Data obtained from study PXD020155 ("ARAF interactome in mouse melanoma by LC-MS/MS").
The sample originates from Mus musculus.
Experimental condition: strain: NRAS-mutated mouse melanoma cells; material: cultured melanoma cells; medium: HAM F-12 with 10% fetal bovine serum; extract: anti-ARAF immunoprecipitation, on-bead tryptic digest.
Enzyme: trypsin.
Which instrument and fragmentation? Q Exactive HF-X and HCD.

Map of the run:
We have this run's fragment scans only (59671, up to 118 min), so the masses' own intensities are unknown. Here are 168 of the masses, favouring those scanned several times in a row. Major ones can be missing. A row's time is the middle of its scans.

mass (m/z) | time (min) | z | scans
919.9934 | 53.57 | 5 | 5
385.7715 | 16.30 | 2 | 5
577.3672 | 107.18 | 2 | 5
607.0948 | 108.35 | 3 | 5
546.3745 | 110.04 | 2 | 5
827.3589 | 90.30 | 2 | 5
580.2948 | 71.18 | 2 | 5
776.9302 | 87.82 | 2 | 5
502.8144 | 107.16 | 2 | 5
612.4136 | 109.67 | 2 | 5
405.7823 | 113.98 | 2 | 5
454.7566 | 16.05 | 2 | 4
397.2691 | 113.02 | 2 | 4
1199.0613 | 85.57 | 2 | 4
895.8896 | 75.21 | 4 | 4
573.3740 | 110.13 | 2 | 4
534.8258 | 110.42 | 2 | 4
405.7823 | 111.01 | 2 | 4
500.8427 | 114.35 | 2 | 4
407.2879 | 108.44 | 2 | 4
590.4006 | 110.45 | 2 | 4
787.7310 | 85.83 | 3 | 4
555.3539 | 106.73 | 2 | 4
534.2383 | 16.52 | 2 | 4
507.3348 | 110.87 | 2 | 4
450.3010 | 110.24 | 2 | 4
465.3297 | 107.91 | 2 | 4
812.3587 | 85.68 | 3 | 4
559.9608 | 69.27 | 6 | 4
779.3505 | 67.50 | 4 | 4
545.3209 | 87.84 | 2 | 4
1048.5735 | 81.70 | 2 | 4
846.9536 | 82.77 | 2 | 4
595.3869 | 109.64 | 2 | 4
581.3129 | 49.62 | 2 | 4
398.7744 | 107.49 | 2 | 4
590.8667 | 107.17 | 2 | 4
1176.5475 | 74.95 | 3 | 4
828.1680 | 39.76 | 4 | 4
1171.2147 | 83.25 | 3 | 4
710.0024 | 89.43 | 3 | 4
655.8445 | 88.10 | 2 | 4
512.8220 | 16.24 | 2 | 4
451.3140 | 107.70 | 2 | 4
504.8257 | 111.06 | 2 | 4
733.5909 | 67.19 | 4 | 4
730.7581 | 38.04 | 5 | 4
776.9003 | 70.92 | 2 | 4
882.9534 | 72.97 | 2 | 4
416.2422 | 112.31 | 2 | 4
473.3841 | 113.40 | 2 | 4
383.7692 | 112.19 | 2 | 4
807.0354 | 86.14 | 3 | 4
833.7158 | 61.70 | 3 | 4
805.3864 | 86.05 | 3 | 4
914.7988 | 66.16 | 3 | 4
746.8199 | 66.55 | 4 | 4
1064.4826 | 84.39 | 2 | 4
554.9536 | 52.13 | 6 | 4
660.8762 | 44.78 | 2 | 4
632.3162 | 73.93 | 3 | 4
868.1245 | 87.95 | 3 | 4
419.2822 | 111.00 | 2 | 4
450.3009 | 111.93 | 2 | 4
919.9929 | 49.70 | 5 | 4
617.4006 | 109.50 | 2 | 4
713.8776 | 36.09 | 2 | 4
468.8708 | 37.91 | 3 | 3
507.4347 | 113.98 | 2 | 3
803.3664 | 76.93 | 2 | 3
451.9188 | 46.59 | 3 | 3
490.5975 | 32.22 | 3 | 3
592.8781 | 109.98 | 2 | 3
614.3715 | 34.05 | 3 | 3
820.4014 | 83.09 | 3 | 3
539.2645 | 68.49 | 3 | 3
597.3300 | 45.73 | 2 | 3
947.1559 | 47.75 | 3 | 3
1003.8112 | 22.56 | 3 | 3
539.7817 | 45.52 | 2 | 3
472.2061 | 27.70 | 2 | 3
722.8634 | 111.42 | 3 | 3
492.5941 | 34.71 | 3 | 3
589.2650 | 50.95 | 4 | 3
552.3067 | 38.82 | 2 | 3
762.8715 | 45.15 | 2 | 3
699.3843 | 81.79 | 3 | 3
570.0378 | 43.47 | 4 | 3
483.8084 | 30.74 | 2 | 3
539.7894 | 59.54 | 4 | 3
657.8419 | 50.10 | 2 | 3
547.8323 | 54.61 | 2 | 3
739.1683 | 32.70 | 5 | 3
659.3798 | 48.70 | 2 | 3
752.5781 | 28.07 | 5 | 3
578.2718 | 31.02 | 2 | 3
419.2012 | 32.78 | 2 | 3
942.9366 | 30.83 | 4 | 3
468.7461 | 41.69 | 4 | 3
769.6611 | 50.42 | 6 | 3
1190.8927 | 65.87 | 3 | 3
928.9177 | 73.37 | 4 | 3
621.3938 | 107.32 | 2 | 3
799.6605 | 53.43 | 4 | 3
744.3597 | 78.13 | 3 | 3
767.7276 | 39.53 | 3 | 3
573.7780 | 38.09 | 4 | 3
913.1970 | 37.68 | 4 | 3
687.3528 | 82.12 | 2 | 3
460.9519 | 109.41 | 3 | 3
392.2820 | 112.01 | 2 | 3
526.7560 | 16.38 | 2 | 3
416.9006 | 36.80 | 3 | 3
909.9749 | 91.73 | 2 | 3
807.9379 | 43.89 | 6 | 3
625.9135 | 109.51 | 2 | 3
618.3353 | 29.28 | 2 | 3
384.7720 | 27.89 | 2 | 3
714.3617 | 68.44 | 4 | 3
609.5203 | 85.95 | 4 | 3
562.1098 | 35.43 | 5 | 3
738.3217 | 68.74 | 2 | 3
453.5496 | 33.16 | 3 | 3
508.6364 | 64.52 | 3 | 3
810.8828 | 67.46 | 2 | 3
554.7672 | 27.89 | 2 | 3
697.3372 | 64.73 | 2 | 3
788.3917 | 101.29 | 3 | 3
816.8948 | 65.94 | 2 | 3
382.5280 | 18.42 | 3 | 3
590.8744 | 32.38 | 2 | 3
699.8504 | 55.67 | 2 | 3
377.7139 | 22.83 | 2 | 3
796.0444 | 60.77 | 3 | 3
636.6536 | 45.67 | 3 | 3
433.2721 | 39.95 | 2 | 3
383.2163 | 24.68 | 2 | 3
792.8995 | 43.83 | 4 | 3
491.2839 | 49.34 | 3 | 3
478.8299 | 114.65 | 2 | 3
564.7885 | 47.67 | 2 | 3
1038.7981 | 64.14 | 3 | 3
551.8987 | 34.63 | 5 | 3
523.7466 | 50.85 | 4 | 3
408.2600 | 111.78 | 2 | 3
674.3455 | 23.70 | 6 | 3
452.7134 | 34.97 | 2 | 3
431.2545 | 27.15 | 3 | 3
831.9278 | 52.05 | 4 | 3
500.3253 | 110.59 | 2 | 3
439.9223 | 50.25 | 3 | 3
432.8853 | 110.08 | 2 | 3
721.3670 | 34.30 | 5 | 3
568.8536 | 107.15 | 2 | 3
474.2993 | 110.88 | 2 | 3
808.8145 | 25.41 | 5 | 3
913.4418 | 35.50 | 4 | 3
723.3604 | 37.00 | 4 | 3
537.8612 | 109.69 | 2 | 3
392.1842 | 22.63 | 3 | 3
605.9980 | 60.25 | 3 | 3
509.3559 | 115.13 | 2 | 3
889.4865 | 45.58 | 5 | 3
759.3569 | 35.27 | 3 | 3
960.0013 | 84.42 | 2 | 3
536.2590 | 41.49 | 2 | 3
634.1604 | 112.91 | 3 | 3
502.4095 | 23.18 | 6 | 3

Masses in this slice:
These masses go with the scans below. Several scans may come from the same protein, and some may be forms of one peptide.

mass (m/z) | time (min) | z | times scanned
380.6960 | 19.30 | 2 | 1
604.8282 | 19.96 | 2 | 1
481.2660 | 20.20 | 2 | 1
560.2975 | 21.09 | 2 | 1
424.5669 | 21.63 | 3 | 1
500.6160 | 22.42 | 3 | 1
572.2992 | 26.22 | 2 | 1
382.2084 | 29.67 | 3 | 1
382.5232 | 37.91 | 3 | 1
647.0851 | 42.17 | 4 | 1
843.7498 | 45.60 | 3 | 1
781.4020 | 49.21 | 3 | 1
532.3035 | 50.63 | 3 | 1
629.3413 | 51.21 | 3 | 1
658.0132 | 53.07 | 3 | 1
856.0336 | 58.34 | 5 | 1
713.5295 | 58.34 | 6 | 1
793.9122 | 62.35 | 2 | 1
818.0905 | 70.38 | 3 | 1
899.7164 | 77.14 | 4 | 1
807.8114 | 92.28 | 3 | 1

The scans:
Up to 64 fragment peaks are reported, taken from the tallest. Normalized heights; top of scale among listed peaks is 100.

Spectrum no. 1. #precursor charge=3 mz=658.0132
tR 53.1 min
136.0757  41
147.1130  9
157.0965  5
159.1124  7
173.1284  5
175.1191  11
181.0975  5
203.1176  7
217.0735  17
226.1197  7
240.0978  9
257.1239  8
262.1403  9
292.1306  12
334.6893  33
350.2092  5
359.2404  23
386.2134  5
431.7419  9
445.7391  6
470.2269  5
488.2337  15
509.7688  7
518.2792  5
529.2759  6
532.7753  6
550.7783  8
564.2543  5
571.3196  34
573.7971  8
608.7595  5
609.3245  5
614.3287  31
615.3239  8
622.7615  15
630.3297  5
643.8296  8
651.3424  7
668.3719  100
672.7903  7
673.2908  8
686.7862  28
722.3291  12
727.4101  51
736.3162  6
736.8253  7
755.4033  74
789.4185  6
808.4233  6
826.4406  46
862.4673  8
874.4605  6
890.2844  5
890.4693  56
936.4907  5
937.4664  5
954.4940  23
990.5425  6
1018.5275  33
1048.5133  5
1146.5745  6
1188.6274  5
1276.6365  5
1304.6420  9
Fragment annotation:
* 136.08 = imm(Y)
* 175.12 = y1
* 257.12 = int. QQ
* 292.13 = int. YQ
* 334.69 = y6²⁺
* 359.24 = y3
* 386.21 = b3
* 445.74 = b7²⁺
* 509.77 = b8²⁺
* 532.78 = y10-H2O²⁺
* 571.32 = y5
* 573.80 = b9²⁺
* 609.32 = b10²⁺
* 614.33 = b5
* 643.83 = b11-H2O²⁺
* 651.34 = y6-NH3
* 668.37 = y6
* 727.41 = b6
* 755.40 = y7
* 808.42 = y8-H2O
* 826.44 = y8
* 890.47 = b7
* 936.49 = y9-H2O
* 937.47 = y9-NH3
* 954.49 = y9
* 1018.53 = b8
* 1146.57 = b9
* 1304.64 = b11
Rank 1: TQRIDLYQQASPPDALR
How sure: 99%

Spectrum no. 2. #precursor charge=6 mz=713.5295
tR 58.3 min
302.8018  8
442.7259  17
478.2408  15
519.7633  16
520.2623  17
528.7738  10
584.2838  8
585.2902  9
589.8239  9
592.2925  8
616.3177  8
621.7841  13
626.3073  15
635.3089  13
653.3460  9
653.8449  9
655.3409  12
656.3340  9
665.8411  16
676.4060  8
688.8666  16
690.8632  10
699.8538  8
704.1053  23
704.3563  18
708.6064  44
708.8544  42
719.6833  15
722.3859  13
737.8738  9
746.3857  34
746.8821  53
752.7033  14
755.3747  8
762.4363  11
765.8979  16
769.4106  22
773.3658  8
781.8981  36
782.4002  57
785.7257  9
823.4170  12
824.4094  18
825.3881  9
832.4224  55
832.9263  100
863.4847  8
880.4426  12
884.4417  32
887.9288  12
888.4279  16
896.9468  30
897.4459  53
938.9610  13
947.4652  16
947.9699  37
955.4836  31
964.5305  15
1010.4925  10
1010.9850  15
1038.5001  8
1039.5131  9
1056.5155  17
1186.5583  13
Fragment annotation:
* 589.82 = y11²⁺
* 635.31 = b5
* 655.34 = y12²⁺
* 665.84 = b12²⁺
* 690.86 = y13²⁺
* 719.68 = b19³⁺
* 722.39 = b13²⁺
* 746.39 = y14-H2O²⁺
* 746.88 = y14-H2O²⁺ isotope
* 752.70 = b20³⁺
* 755.37 = y14²⁺
* 762.44 = y7
* 765.90 = b14²⁺
* 785.73 = b21³⁺
* 823.42 = b22³⁺
* 863.48 = y8
* 880.44 = b25³⁺
* 964.53 = y9
* 1010.49 = b18²⁺
Rank 1: TFRTERPVNSAALSPNYDHVVLGGGQEAMDVTTTSTRIGK
How sure: 90%

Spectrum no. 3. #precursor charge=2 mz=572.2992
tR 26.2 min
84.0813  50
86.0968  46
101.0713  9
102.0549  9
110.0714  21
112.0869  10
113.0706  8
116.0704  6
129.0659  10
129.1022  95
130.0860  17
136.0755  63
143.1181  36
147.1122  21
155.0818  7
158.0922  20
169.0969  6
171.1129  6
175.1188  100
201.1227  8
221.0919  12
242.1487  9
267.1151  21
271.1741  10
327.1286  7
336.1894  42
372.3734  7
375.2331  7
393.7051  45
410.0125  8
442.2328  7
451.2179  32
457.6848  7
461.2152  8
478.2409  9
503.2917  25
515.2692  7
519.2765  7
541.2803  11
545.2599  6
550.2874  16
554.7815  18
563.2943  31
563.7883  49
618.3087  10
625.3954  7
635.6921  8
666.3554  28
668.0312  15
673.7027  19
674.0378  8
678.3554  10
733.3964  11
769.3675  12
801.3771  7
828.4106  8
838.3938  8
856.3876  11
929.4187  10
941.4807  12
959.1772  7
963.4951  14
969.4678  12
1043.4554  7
Fragment annotation:
* 86.10 = imm(L/I)
* 112.09 = imm(R-NH3)
* 136.08 = imm(Y)
* 158.09 = y1-NH3
* 175.12 = y1
* 221.09 = b2
* 271.17 = y2-NH3
* 375.23 = y3
* 461.22 = b4-NH3
* 478.24 = b4
* 503.29 = y5
* 563.29 = prec-H2O²⁺
* 563.79 = prec-NH3²⁺
* 666.36 = y6
* 769.37 = b7
* 838.39 = b8-H2O
* 856.39 = b8
* 941.48 = a9
* 963.50 = y9-NH3
* 969.47 = b9
Rank 1: YGTRYGASLR
How sure: 99%

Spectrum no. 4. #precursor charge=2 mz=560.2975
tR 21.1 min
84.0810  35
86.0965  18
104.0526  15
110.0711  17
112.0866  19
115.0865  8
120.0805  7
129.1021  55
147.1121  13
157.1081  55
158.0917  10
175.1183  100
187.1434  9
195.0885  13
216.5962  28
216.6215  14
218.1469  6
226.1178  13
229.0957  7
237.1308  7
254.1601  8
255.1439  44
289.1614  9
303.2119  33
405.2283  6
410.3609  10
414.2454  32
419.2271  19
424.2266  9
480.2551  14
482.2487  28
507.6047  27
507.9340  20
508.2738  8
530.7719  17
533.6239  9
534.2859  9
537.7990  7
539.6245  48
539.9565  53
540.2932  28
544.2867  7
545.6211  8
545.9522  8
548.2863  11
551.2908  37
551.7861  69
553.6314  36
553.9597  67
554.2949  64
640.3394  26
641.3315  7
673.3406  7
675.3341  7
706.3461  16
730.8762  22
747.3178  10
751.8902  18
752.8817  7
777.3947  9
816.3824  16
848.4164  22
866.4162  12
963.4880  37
Fragment annotation:
* 112.09 = imm(R-NH3)
* 157.11 = y1-H2O
* 158.09 = y1-NH3
* 175.12 = y1
* 237.13 = b2-NH3
* 254.16 = b2
* 255.14 = y2-NH3
* 289.16 = b5²⁺
* 414.25 = y4
* 480.26 = b4
* 482.25 = y9²⁺
* 551.29 = prec-H2O²⁺
* 551.79 = prec-NH3²⁺
* 640.34 = y6
* 706.35 = b6
* 777.39 = b7
* 848.42 = b8
* 963.49 = y9
Rank 1: RPPEPEAAPR
How sure: 99%

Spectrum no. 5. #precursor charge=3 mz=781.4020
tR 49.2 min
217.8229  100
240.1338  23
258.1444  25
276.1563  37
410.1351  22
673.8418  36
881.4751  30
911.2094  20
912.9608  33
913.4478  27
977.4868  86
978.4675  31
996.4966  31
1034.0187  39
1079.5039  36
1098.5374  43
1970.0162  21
Fragment annotation:
* 258.14 = y2-H2O
* 276.16 = y2
* 673.84 = y11²⁺
* 881.48 = b9
* 912.96 = b17²⁺
* 977.49 = b18²⁺
* 996.50 = b10
* 1034.02 = b19²⁺
* 1098.54 = b20²⁺
Rank 1: RGLGAPLTDDQQSRLSEEIEK
How sure: 90%

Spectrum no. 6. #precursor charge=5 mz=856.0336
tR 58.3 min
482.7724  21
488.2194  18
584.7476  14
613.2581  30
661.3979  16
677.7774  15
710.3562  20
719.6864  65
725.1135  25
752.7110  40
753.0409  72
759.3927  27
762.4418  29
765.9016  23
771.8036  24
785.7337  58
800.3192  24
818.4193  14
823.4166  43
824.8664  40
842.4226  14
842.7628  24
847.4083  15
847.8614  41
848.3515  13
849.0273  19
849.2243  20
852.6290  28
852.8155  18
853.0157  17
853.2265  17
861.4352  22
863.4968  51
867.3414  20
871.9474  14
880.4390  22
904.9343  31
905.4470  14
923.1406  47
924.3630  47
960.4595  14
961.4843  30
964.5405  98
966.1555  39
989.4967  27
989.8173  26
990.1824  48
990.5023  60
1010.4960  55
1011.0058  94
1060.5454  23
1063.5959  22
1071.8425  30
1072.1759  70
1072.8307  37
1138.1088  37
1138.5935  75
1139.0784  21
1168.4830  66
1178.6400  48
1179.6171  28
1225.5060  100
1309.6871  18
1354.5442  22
Same neutral mass as scan 2, in a different charge state and at about the same time. Recurring here: that scan's b19³⁺, b20³⁺, b21³⁺, b22³⁺, b25³⁺, y7, y8 and y9.
Fragment annotation:
* 482.77 = y9²⁺
* 661.40 = y6
* 719.69 = b19³⁺
* 752.71 = b20³⁺
* 753.04 = b20³⁺ isotope
* 762.44 = y7
* 765.90 = b14²⁺
* 785.73 = b21³⁺
* 823.42 = b22³⁺
* 842.42 = b23³⁺
* 842.76 = b23³⁺ isotope
* 852.63 = prec-NH3⁵⁺
* 861.44 = b24³⁺
* 863.50 = y8
* 880.44 = b25³⁺
* 904.93 = y18²⁺
* 923.14 = b26³⁺
* 961.48 = y19²⁺
* 964.54 = y9
* 966.16 = b27³⁺
* 989.82 = b28³⁺
* 1010.50 = b18²⁺
* 1011.01 = y20²⁺
* 1060.55 = y21²⁺
* 1063.60 = y10
* 1071.84 = b30³⁺
* 1072.18 = b30³⁺ isotope
* 1178.64 = y11
* 1309.69 = y12
Rank 1: TFRTERPVNSAALSPNYDHVVLGGGQEAMDVTTTSTRIGK
How sure: 90%

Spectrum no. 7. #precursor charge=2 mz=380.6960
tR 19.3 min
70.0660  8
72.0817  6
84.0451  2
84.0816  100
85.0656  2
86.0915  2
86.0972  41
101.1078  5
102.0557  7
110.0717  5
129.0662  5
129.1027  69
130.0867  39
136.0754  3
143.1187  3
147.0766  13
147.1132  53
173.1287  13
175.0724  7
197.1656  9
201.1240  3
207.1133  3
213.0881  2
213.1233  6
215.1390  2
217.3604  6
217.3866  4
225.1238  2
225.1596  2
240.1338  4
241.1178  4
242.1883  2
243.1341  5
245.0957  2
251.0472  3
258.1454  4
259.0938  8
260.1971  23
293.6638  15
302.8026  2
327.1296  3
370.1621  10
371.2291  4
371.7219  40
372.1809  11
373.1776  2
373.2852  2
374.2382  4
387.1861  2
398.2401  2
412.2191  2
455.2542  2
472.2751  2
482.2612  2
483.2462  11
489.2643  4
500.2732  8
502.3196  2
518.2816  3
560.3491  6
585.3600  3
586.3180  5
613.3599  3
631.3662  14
Fragment annotation:
* 70.07 = imm(P)
* 84.08 = imm(K-NH3)
* 86.10 = imm(L/I)
* 101.11 = imm(K)
* 129.10 = y1-H2O
* 130.09 = y1-NH3
* 147.08 = a2
* 147.11 = y1
* 175.07 = b2
* 242.19 = y2-H2O
* 260.20 = y2
* 293.66 = y6²⁺
* 327.13 = int. PDGG
* 372.18 = prec-NH3²⁺
* 374.24 = y4
* 489.26 = y5
* 586.32 = y6
Rank 1: SSPDGGLK
How sure: 95%

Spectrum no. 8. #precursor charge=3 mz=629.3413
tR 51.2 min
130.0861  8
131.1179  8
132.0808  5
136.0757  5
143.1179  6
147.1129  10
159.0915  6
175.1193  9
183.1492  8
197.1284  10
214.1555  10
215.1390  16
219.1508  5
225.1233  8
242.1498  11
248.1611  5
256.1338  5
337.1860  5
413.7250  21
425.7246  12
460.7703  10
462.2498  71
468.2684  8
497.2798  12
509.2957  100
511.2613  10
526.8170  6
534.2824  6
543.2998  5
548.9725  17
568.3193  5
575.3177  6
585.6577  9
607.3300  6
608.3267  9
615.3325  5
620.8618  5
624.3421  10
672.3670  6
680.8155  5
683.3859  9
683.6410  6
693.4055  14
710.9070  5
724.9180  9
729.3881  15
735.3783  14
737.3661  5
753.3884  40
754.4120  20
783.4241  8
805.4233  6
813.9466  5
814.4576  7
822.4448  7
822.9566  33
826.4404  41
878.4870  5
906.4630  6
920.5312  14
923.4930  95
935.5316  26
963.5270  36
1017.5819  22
Fragment annotation:
* 175.12 = y1
* 215.14 = a2
* 225.12 = b2-H2O
* 413.73 = y8²⁺
* 425.72 = b7²⁺
* 462.25 = y9²⁺
* 511.26 = int. PREQ
* 575.32 = y5
* 672.37 = y6
* 729.39 = y7
* 735.38 = b6-H2O
* 753.39 = b6
* 783.42 = b15-NH3²⁺
* 822.44 = y15²⁺
* 826.44 = y8
* 906.46 = y9-NH3
* 923.49 = y9
* 935.53 = a8
* 963.53 = b8
Rank 1: ELPREQPLPPGPIGTER
How sure: 99%
Probably mixed in: QLPPAALAPGAPR (2+, m/z 629.87): b2 242.15, y5 497.28, y6 568.32, y10 920.53, y11 1017.58

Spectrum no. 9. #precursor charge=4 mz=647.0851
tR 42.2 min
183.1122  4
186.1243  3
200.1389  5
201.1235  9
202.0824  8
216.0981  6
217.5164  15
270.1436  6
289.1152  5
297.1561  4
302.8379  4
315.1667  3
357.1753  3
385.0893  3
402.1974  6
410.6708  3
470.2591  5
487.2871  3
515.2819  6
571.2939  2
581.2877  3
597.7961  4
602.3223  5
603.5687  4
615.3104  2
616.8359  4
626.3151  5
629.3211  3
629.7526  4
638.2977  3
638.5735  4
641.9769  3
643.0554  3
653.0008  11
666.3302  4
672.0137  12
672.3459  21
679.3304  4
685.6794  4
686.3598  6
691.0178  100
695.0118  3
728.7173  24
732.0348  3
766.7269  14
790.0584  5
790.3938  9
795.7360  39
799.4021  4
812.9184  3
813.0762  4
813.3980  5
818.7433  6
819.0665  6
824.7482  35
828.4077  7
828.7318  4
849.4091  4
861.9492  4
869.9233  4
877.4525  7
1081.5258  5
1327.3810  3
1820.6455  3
Fragment annotation:
* 183.11 = b2-H2O
* 201.12 = b2
* 202.08 = int. SN
* 270.14 = b3-H2O
* 289.12 = int. SSN
* 297.16 = int. SNL-H2O
* 315.17 = int. SNL
* 402.20 = b4
* 487.29 = a5
* 515.28 = b5
* 629.32 = b7
* 653.00 = y19³⁺
* 672.01 = y20³⁺
* 672.35 = y20³⁺ isotope
* 686.36 = y13²⁺
* 691.02 = y21³⁺
* 728.72 = y22³⁺
* 766.73 = y23³⁺
* 795.74 = y24³⁺
* 824.75 = y25³⁺
* 877.45 = y8
Rank 1: LSSNLGGPGSSRTPPSGRPFSGLNSR
How sure: 90%

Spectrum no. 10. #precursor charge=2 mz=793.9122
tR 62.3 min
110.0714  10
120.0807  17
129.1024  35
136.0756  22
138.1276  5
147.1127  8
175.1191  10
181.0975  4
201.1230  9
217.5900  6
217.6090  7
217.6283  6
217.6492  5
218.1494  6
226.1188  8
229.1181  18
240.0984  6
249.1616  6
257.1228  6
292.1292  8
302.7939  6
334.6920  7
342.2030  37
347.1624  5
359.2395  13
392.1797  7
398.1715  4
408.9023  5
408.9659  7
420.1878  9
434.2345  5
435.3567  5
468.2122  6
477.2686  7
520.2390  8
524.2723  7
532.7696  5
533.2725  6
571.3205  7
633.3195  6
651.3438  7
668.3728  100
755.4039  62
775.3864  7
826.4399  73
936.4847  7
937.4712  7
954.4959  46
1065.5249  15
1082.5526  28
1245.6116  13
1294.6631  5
Against scan 1, this peptide measures about 385.21 Da lighter. Recurring here: scan 1's y1, y3, y5, y6, y7, y8 and y9. Shifted by that mass: that scan's b5 to 229.12 (b2 here), b6 to 342.20 (b3 here), b8 to 633.32 (b5 here).
Fragment annotation:
* 136.08 = imm(Y)
* 175.12 = y1
* 201.12 = a2
* 229.12 = b2
* 257.12 = int. QQ
* 292.13 = int. YQ
* 342.20 = b3
* 359.24 = y3
* 392.18 = int. DLY
* 420.19 = int. YQQ
* 520.24 = int. DLYQ
* 532.77 = y10-H2O²⁺
* 533.27 = y10-NH3²⁺
* 571.32 = y5
* 633.32 = b5
* 651.34 = y6-NH3
* 668.37 = y6
* 755.40 = y7
* 826.44 = y8
* 936.48 = y9-H2O
* 937.47 = y9-NH3
* 954.50 = y9
* 1065.52 = y10-NH3
* 1082.55 = y10
* 1245.61 = y11
Rank 1: IDLYQQASPPDALR
How sure: 99%

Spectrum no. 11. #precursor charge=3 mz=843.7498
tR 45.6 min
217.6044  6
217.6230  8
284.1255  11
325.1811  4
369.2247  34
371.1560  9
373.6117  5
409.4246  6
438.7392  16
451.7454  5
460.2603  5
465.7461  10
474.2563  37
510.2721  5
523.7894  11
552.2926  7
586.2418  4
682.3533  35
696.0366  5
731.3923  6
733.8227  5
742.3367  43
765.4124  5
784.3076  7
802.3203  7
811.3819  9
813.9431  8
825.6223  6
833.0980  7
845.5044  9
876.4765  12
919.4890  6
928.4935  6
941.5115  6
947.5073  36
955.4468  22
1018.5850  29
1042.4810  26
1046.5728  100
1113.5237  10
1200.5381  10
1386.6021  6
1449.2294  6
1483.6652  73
Fragment annotation:
* 284.13 = int. PGE
* 369.22 = y3
* 371.16 = int. PGES
* 438.74 = b9²⁺
* 465.75 = b10-NH3²⁺
* 474.26 = b10²⁺
* 523.79 = b11²⁺
* 552.29 = b6
* 682.35 = y6
* 733.82 = y15-NH3²⁺
* 742.34 = y15²⁺
* 876.48 = b9
* 947.51 = b10
* 955.45 = y9
* 1018.59 = a11
* 1042.48 = y10
* 1046.57 = b11
* 1113.52 = y11
* 1200.54 = y12
* 1386.60 = y14
* 1483.67 = y15
Rank 1: RPGGPSPLNAVPGESASGSEPSEPPR
How sure: 90%

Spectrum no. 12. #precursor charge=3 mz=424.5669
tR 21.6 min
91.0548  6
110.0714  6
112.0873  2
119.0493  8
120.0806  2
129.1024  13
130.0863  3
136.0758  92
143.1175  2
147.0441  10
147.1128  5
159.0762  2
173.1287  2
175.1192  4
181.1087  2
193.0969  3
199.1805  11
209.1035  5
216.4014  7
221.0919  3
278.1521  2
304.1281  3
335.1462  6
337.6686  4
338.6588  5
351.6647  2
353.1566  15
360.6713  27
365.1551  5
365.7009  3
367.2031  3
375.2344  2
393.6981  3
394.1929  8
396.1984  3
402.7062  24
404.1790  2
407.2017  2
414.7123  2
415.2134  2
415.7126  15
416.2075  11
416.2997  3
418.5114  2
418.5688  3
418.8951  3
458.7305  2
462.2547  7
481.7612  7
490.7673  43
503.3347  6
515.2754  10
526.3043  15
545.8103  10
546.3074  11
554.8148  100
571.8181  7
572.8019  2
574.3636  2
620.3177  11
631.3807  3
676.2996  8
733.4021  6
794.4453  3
Against scan 3, the neutral mass is about 128.10 Da heavier. The peaks in common include that scan's b2. Moved by the same mass: that scan's y3 to 503.33 (y4 here), y5 to 631.38 (y6 here), y6 to 794.45 (y7 here).
Fragment annotation:
* 112.09 = imm(R-NH3)
* 129.10 = y1-H2O
* 130.09 = y1-NH3
* 136.08 = imm(Y)
* 147.11 = y1
* 159.08 = int. GT
* 193.10 = a2
* 221.09 = b2
* 304.13 = b3-H2O
* 416.30 = y3
* 418.57 = prec-H2O³⁺
* 418.90 = prec-NH3³⁺
* 503.33 = y4
* 526.30 = y9²⁺
* 545.81 = y10-H2O²⁺
* 546.31 = y10-NH3²⁺
* 554.81 = y10²⁺
* 574.36 = y5
* 631.38 = y6
* 794.45 = y7
Rank 1: YGTRYGASLRK
How sure: 99%

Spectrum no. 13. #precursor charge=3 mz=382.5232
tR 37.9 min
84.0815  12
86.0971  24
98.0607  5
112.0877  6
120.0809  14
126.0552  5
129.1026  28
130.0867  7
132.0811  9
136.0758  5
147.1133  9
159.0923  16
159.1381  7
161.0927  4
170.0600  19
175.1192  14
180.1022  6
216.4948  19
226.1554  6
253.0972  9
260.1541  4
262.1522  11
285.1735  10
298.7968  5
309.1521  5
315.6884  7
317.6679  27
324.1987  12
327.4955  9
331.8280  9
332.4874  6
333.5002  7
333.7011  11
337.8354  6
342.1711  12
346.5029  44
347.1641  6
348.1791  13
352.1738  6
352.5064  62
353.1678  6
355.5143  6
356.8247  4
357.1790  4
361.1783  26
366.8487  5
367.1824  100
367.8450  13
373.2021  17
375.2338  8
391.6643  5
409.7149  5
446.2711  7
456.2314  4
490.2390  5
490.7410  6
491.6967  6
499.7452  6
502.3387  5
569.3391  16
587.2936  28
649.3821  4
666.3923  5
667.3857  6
Fragment annotation:
* 84.08 = imm(K-NH3)
* 112.09 = imm(R-NH3)
* 159.09 = imm(W)
* 175.12 = y1
* 490.24 = y3
* 587.29 = y4
Rank 1: WM(+15.99)PKPWER
How sure: 90%

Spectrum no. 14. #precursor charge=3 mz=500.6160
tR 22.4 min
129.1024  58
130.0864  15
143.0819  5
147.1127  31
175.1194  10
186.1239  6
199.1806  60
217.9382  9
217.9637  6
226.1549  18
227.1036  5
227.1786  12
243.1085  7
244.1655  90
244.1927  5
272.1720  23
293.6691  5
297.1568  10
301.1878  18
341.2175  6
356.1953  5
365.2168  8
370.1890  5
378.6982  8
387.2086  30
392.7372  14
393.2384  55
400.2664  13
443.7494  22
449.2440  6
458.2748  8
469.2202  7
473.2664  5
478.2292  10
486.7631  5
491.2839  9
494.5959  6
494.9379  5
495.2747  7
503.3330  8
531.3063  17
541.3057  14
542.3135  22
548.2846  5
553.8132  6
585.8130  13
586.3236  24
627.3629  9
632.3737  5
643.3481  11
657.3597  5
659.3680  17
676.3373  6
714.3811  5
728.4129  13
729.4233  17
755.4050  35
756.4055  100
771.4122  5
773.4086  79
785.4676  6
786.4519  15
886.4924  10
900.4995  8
Fragment annotation:
* 129.10 = y1-H2O
* 130.09 = y1-NH3
* 147.11 = y1
* 293.67 = b5²⁺
* 365.22 = y6²⁺
* 449.24 = y8-NH3²⁺
* 458.27 = b4
* 494.94 = prec-NH3³⁺
* 495.27 = prec-NH3³⁺ isotope
* 503.33 = y4
* 586.32 = b5
* 632.37 = y5
* 714.38 = b6
* 729.42 = y6
* 771.41 = b7
* 786.45 = y7
Rank 1: TRSLQQGPESLRK
How sure: 90%

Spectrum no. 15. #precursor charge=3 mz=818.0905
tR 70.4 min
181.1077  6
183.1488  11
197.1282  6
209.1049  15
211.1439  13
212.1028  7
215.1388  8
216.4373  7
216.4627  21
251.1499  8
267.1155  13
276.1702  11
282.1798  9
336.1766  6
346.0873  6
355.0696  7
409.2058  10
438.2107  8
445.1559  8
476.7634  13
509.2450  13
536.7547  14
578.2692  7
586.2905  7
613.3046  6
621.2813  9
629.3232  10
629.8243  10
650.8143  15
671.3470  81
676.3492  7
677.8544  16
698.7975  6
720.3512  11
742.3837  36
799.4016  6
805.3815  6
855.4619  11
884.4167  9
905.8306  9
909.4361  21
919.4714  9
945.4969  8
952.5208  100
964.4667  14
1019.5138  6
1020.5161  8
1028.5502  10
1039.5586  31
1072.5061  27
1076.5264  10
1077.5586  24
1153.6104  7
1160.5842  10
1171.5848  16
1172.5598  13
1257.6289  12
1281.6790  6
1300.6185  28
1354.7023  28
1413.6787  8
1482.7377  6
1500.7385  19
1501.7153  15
Fragment annotation:
* 183.15 = int. PL-CO
* 211.14 = int. PL
* 282.18 = int. PLA
* 336.18 = y6²⁺
* 476.76 = y9²⁺
* 536.75 = b10²⁺
* 586.29 = b11²⁺
* 650.81 = b12²⁺
* 671.35 = y6
* 742.38 = y7
* 799.40 = b15²⁺
* 855.46 = y8
* 909.44 = b9
* 952.52 = y9
* 1039.56 = y10
* 1072.51 = b10
* 1171.58 = b11
* 1281.68 = y12
* 1300.62 = b12
* 1413.68 = b13
* 1482.74 = b14-H2O
* 1500.74 = b14
Rank 1: ADGPRPSLDYVELSPLAPSSPQR
How sure: 90%

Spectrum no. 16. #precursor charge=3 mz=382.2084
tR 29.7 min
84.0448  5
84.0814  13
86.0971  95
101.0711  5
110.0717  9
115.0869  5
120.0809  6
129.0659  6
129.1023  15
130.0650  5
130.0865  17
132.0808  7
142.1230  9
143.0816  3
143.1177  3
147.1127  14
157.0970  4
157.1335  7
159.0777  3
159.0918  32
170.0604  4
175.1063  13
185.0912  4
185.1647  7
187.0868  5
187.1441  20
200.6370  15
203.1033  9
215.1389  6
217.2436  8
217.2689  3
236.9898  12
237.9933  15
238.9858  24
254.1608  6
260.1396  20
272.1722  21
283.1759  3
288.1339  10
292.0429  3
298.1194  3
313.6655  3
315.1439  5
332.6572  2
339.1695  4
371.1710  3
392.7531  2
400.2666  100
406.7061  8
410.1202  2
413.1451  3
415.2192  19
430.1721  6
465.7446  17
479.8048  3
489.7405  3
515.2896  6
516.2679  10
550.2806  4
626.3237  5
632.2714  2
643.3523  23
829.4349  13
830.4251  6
Fragment annotation:
* 84.04 = imm(Q-NH3)
* 84.08 = imm(K-NH3)
* 86.10 = imm(L/I)
* 101.07 = imm(Q)
* 129.10 = y1-H2O
* 130.09 = y1-NH3
* 147.11 = y1
* 159.09 = imm(W)
* 175.11 = int. TT-CO
* 185.09 = int. TT-H2O
* 187.14 = a2
* 200.64 = y3²⁺
* 203.10 = int. TT
* 215.14 = b2
* 254.16 = int. PR
* 260.14 = int. TW-CO
* 288.13 = int. TW
* 313.67 = y5-NH3²⁺
* 315.14 = int. WQ
* 400.27 = y3
* 406.71 = y6-NH3²⁺
* 415.22 = y6²⁺
* 430.17 = int. WQD
* 465.74 = y7²⁺
* 515.29 = y4
* 516.27 = y8²⁺
* 626.32 = y5-NH3
* 643.35 = y5
* 829.43 = y6
Rank 1: ITTWQDPRK
How sure: 99%

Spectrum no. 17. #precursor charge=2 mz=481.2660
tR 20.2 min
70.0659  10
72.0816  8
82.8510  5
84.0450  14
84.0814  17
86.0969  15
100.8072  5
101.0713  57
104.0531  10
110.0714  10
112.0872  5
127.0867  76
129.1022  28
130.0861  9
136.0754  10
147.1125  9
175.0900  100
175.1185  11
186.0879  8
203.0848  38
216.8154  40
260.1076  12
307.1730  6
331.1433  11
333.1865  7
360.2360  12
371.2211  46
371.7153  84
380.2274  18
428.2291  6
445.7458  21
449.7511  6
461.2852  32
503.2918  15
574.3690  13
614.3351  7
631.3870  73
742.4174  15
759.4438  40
Fragment annotation:
* 84.05 = imm(Q-NH3)
* 84.08 = imm(K-NH3)
* 86.10 = imm(L/I)
* 101.07 = imm(Q)
* 104.05 = imm(M)
* 112.09 = imm(R-NH3)
* 129.10 = y1-H2O
* 130.09 = y1-NH3
* 147.11 = y1
* 175.09 = a2
* 186.09 = int. QG
* 203.08 = b2
* 260.11 = int. MQ
* 331.14 = b3
* 360.24 = y3
* 371.22 = y7-H2O²⁺
* 371.72 = y7-NH3²⁺
* 380.23 = y7²⁺
* 445.75 = y8²⁺
* 461.29 = y4
* 574.37 = y5
* 631.39 = y6
* 742.42 = y7-NH3
* 759.44 = y7
Rank 1: AMQGLTGRK
How sure: 99%

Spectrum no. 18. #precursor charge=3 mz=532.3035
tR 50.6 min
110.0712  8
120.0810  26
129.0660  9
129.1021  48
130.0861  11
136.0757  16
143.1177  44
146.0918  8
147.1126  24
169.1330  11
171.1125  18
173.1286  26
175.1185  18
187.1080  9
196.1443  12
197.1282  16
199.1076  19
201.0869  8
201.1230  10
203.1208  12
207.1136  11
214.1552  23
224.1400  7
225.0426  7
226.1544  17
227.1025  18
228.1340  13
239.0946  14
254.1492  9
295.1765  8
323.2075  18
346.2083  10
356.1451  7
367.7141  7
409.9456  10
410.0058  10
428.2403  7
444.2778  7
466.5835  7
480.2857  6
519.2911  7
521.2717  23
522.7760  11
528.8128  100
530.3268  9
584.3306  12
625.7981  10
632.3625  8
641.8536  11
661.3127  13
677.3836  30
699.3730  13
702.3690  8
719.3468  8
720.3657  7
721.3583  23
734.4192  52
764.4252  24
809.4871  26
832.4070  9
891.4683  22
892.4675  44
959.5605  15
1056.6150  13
Fragment annotation:
* 136.08 = imm(Y)
* 175.12 = y1
* 214.16 = a2
* 224.14 = b2-H2O
* 295.18 = b3-H2O
* 323.21 = int. PPK
* 367.71 = y6²⁺
* 428.24 = y11³⁺
* 480.29 = y8²⁺
* 521.27 = b5-H2O
* 528.81 = y9²⁺
* 584.33 = y10-H2O²⁺
* 641.85 = y11²⁺
* 677.38 = y12²⁺
* 734.42 = y6
* 959.56 = y8
* 1056.62 = y9
Rank 1: QIAPEPPKPYSLVR
How sure: 90%

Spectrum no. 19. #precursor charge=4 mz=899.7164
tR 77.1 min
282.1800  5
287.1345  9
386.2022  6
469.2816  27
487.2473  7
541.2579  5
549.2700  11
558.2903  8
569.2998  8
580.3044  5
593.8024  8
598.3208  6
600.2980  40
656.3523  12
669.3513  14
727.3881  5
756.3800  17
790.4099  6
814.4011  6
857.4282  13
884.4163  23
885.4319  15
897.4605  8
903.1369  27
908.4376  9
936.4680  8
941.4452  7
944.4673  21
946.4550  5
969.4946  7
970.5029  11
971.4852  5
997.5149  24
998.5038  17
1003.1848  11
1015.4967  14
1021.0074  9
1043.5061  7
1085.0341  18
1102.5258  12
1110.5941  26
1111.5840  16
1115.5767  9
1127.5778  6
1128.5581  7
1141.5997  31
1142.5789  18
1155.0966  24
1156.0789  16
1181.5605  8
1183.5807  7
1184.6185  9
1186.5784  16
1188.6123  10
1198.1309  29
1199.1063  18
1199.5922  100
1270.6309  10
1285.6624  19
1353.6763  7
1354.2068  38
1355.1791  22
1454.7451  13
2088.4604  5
Fragment annotation:
* 469.28 = y4
* 549.27 = b11-H2O²⁺
* 558.29 = b11²⁺
* 569.30 = int. PISRD
* 580.30 = b17³⁺
* 593.80 = b12²⁺
* 598.32 = y5
* 600.30 = y12²⁺
* 656.35 = b6
* 669.35 = y6
* 727.39 = b7
* 756.38 = y7
* 857.43 = y8
* 944.47 = y9
* 969.49 = b10-NH3
* 970.50 = b10-NH3 isotope
* 997.51 = y18-H2O²⁺
* 1015.50 = y10
* 1085.03 = b20²⁺
* 1102.53 = y11
* 1115.58 = b11
* 1141.60 = b21²⁺
* 1155.10 = y21²⁺
* 1181.56 = y12-H2O
* 1186.58 = b12
* 1198.13 = b22²⁺
* 1199.59 = y12
* 1285.66 = b13
* 1355.18 = y25²⁺
* 1454.75 = b28-NH3²⁺
Rank 1: GEKELVASATEAVPISRDWELLPSASTSAEPQPK at M+2
How sure: 99%

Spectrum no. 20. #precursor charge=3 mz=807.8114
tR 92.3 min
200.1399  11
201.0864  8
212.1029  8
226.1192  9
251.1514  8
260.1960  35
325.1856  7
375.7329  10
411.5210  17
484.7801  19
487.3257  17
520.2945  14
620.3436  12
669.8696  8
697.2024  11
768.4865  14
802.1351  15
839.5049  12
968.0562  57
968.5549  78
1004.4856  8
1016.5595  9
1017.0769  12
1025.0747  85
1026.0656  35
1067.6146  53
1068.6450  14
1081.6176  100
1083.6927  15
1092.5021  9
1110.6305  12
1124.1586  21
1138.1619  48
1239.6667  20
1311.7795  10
Fragment annotation:
* 201.09 = int. AE
* 260.20 = y2
* 375.73 = b7-H2O²⁺
* 484.78 = b9²⁺
* 487.33 = y4
* 520.29 = b10²⁺
* 620.34 = b12²⁺
* 669.87 = b13²⁺
* 768.49 = b7
* 802.14 = prec-NH3³⁺
* 839.50 = b8
* 968.06 = b18²⁺
* 968.55 = b9
* 1016.56 = b19-NH3²⁺
* 1025.07 = b19²⁺
* 1081.62 = b20²⁺
* 1083.69 = y9
* 1110.63 = b11
* 1124.16 = y21-H2O²⁺
* 1138.16 = b21²⁺
* 1239.67 = b12
* 1311.78 = y11
Rank 1: RQVLLSAAEAAEVILRVDNIIK
How sure: 99%

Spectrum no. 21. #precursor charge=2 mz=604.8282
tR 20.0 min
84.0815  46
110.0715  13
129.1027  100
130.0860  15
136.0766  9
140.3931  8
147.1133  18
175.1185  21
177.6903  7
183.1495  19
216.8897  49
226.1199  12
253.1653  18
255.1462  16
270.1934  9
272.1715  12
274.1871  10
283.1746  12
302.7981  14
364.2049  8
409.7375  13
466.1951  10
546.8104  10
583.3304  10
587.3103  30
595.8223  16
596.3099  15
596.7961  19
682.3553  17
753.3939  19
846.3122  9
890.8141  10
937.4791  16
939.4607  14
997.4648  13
Fragment annotation:
* 175.12 = y1
* 253.17 = b2-NH3
* 255.15 = y2-NH3
* 270.19 = b2
* 272.17 = y2
* 595.82 = prec-H2O²⁺
* 596.31 = prec-NH3²⁺
* 682.36 = y6
* 753.39 = y7
* 937.48 = b9
* 939.46 = y9
Rank 1: LRGEAPQNAPR
How sure: 99%

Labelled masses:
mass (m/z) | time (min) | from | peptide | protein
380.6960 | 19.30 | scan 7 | SSPDGGLK | Prrc2a
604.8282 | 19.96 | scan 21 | LRGEAPQNAPR | Triobp
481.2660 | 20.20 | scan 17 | AMQGLTGRK | U2af2
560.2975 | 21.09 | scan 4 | RPPEPEAAPR | Fbln2
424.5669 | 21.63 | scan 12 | YGTRYGASLRK | Rpl37a
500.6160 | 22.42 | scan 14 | TRSLQQGPESLRK | Triobp
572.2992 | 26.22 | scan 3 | YGTRYGASLR | Rpl37a
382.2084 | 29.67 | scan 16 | ITTWQDPRK | Wwtr1
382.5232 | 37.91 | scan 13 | WM(+15.99)PKPWER | Prrc2a
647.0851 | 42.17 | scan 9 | LSSNLGGPGSSRTPPSGRPFSGLNSR | Prrc2a
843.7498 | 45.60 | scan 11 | RPGGPSPLNAVPGESASGSEPSEPPR | Prrc2a
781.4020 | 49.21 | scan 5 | RGLGAPLTDDQQSRLSEEIEK | Triobp
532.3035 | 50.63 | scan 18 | QIAPEPPKPYSLVR | Srrm2
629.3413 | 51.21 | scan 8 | ELPREQPLPPGPIGTER | Prrc2a
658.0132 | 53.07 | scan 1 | TQRIDLYQQASPPDALR | Prrc2a
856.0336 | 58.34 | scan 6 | TFRTERPVNSAALSPNYDHVVLGGGQEAMDVTTTSTRIGK | Eif3i
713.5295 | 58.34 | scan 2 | TFRTERPVNSAALSPNYDHVVLGGGQEAMDVTTTSTRIGK | Eif3i
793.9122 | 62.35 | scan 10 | IDLYQQASPPDALR | Prrc2a
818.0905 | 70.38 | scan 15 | ADGPRPSLDYVELSPLAPSSPQR | Triobp
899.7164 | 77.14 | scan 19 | GEKELVASATEAVPISRDWELLPSASTSAEPQPK at M+2 | Prrc2a
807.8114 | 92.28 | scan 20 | RQVLLSAAEAAEVILRVDNIIK | Cct2

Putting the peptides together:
- Scans 1, 7, 8, 9, 10, 11, 13 and 19: 8 peptides of Protein PRRC2A (Prrc2a, Q7TSC1). These scans cover residues 1666-1673, 1682-1707, 1720-1736, 1780-1813, 2065-2090 and 2104-2128 of its 2158 residues.
- Scans 3 and 12: 2 peptides of Large ribosomal subunit protein eL43 (Rpl37a, P61514). These scans cover residues 14-24 of its 92 residues.
- Scans 5, 14, 15 and 21: 4 peptides of TRIO and F-actin-binding protein (Triobp, Q99KW3). These scans cover residues 1585-1607, 1658-1678, 1734-1744 and 1827-1839 of its 2014 residues.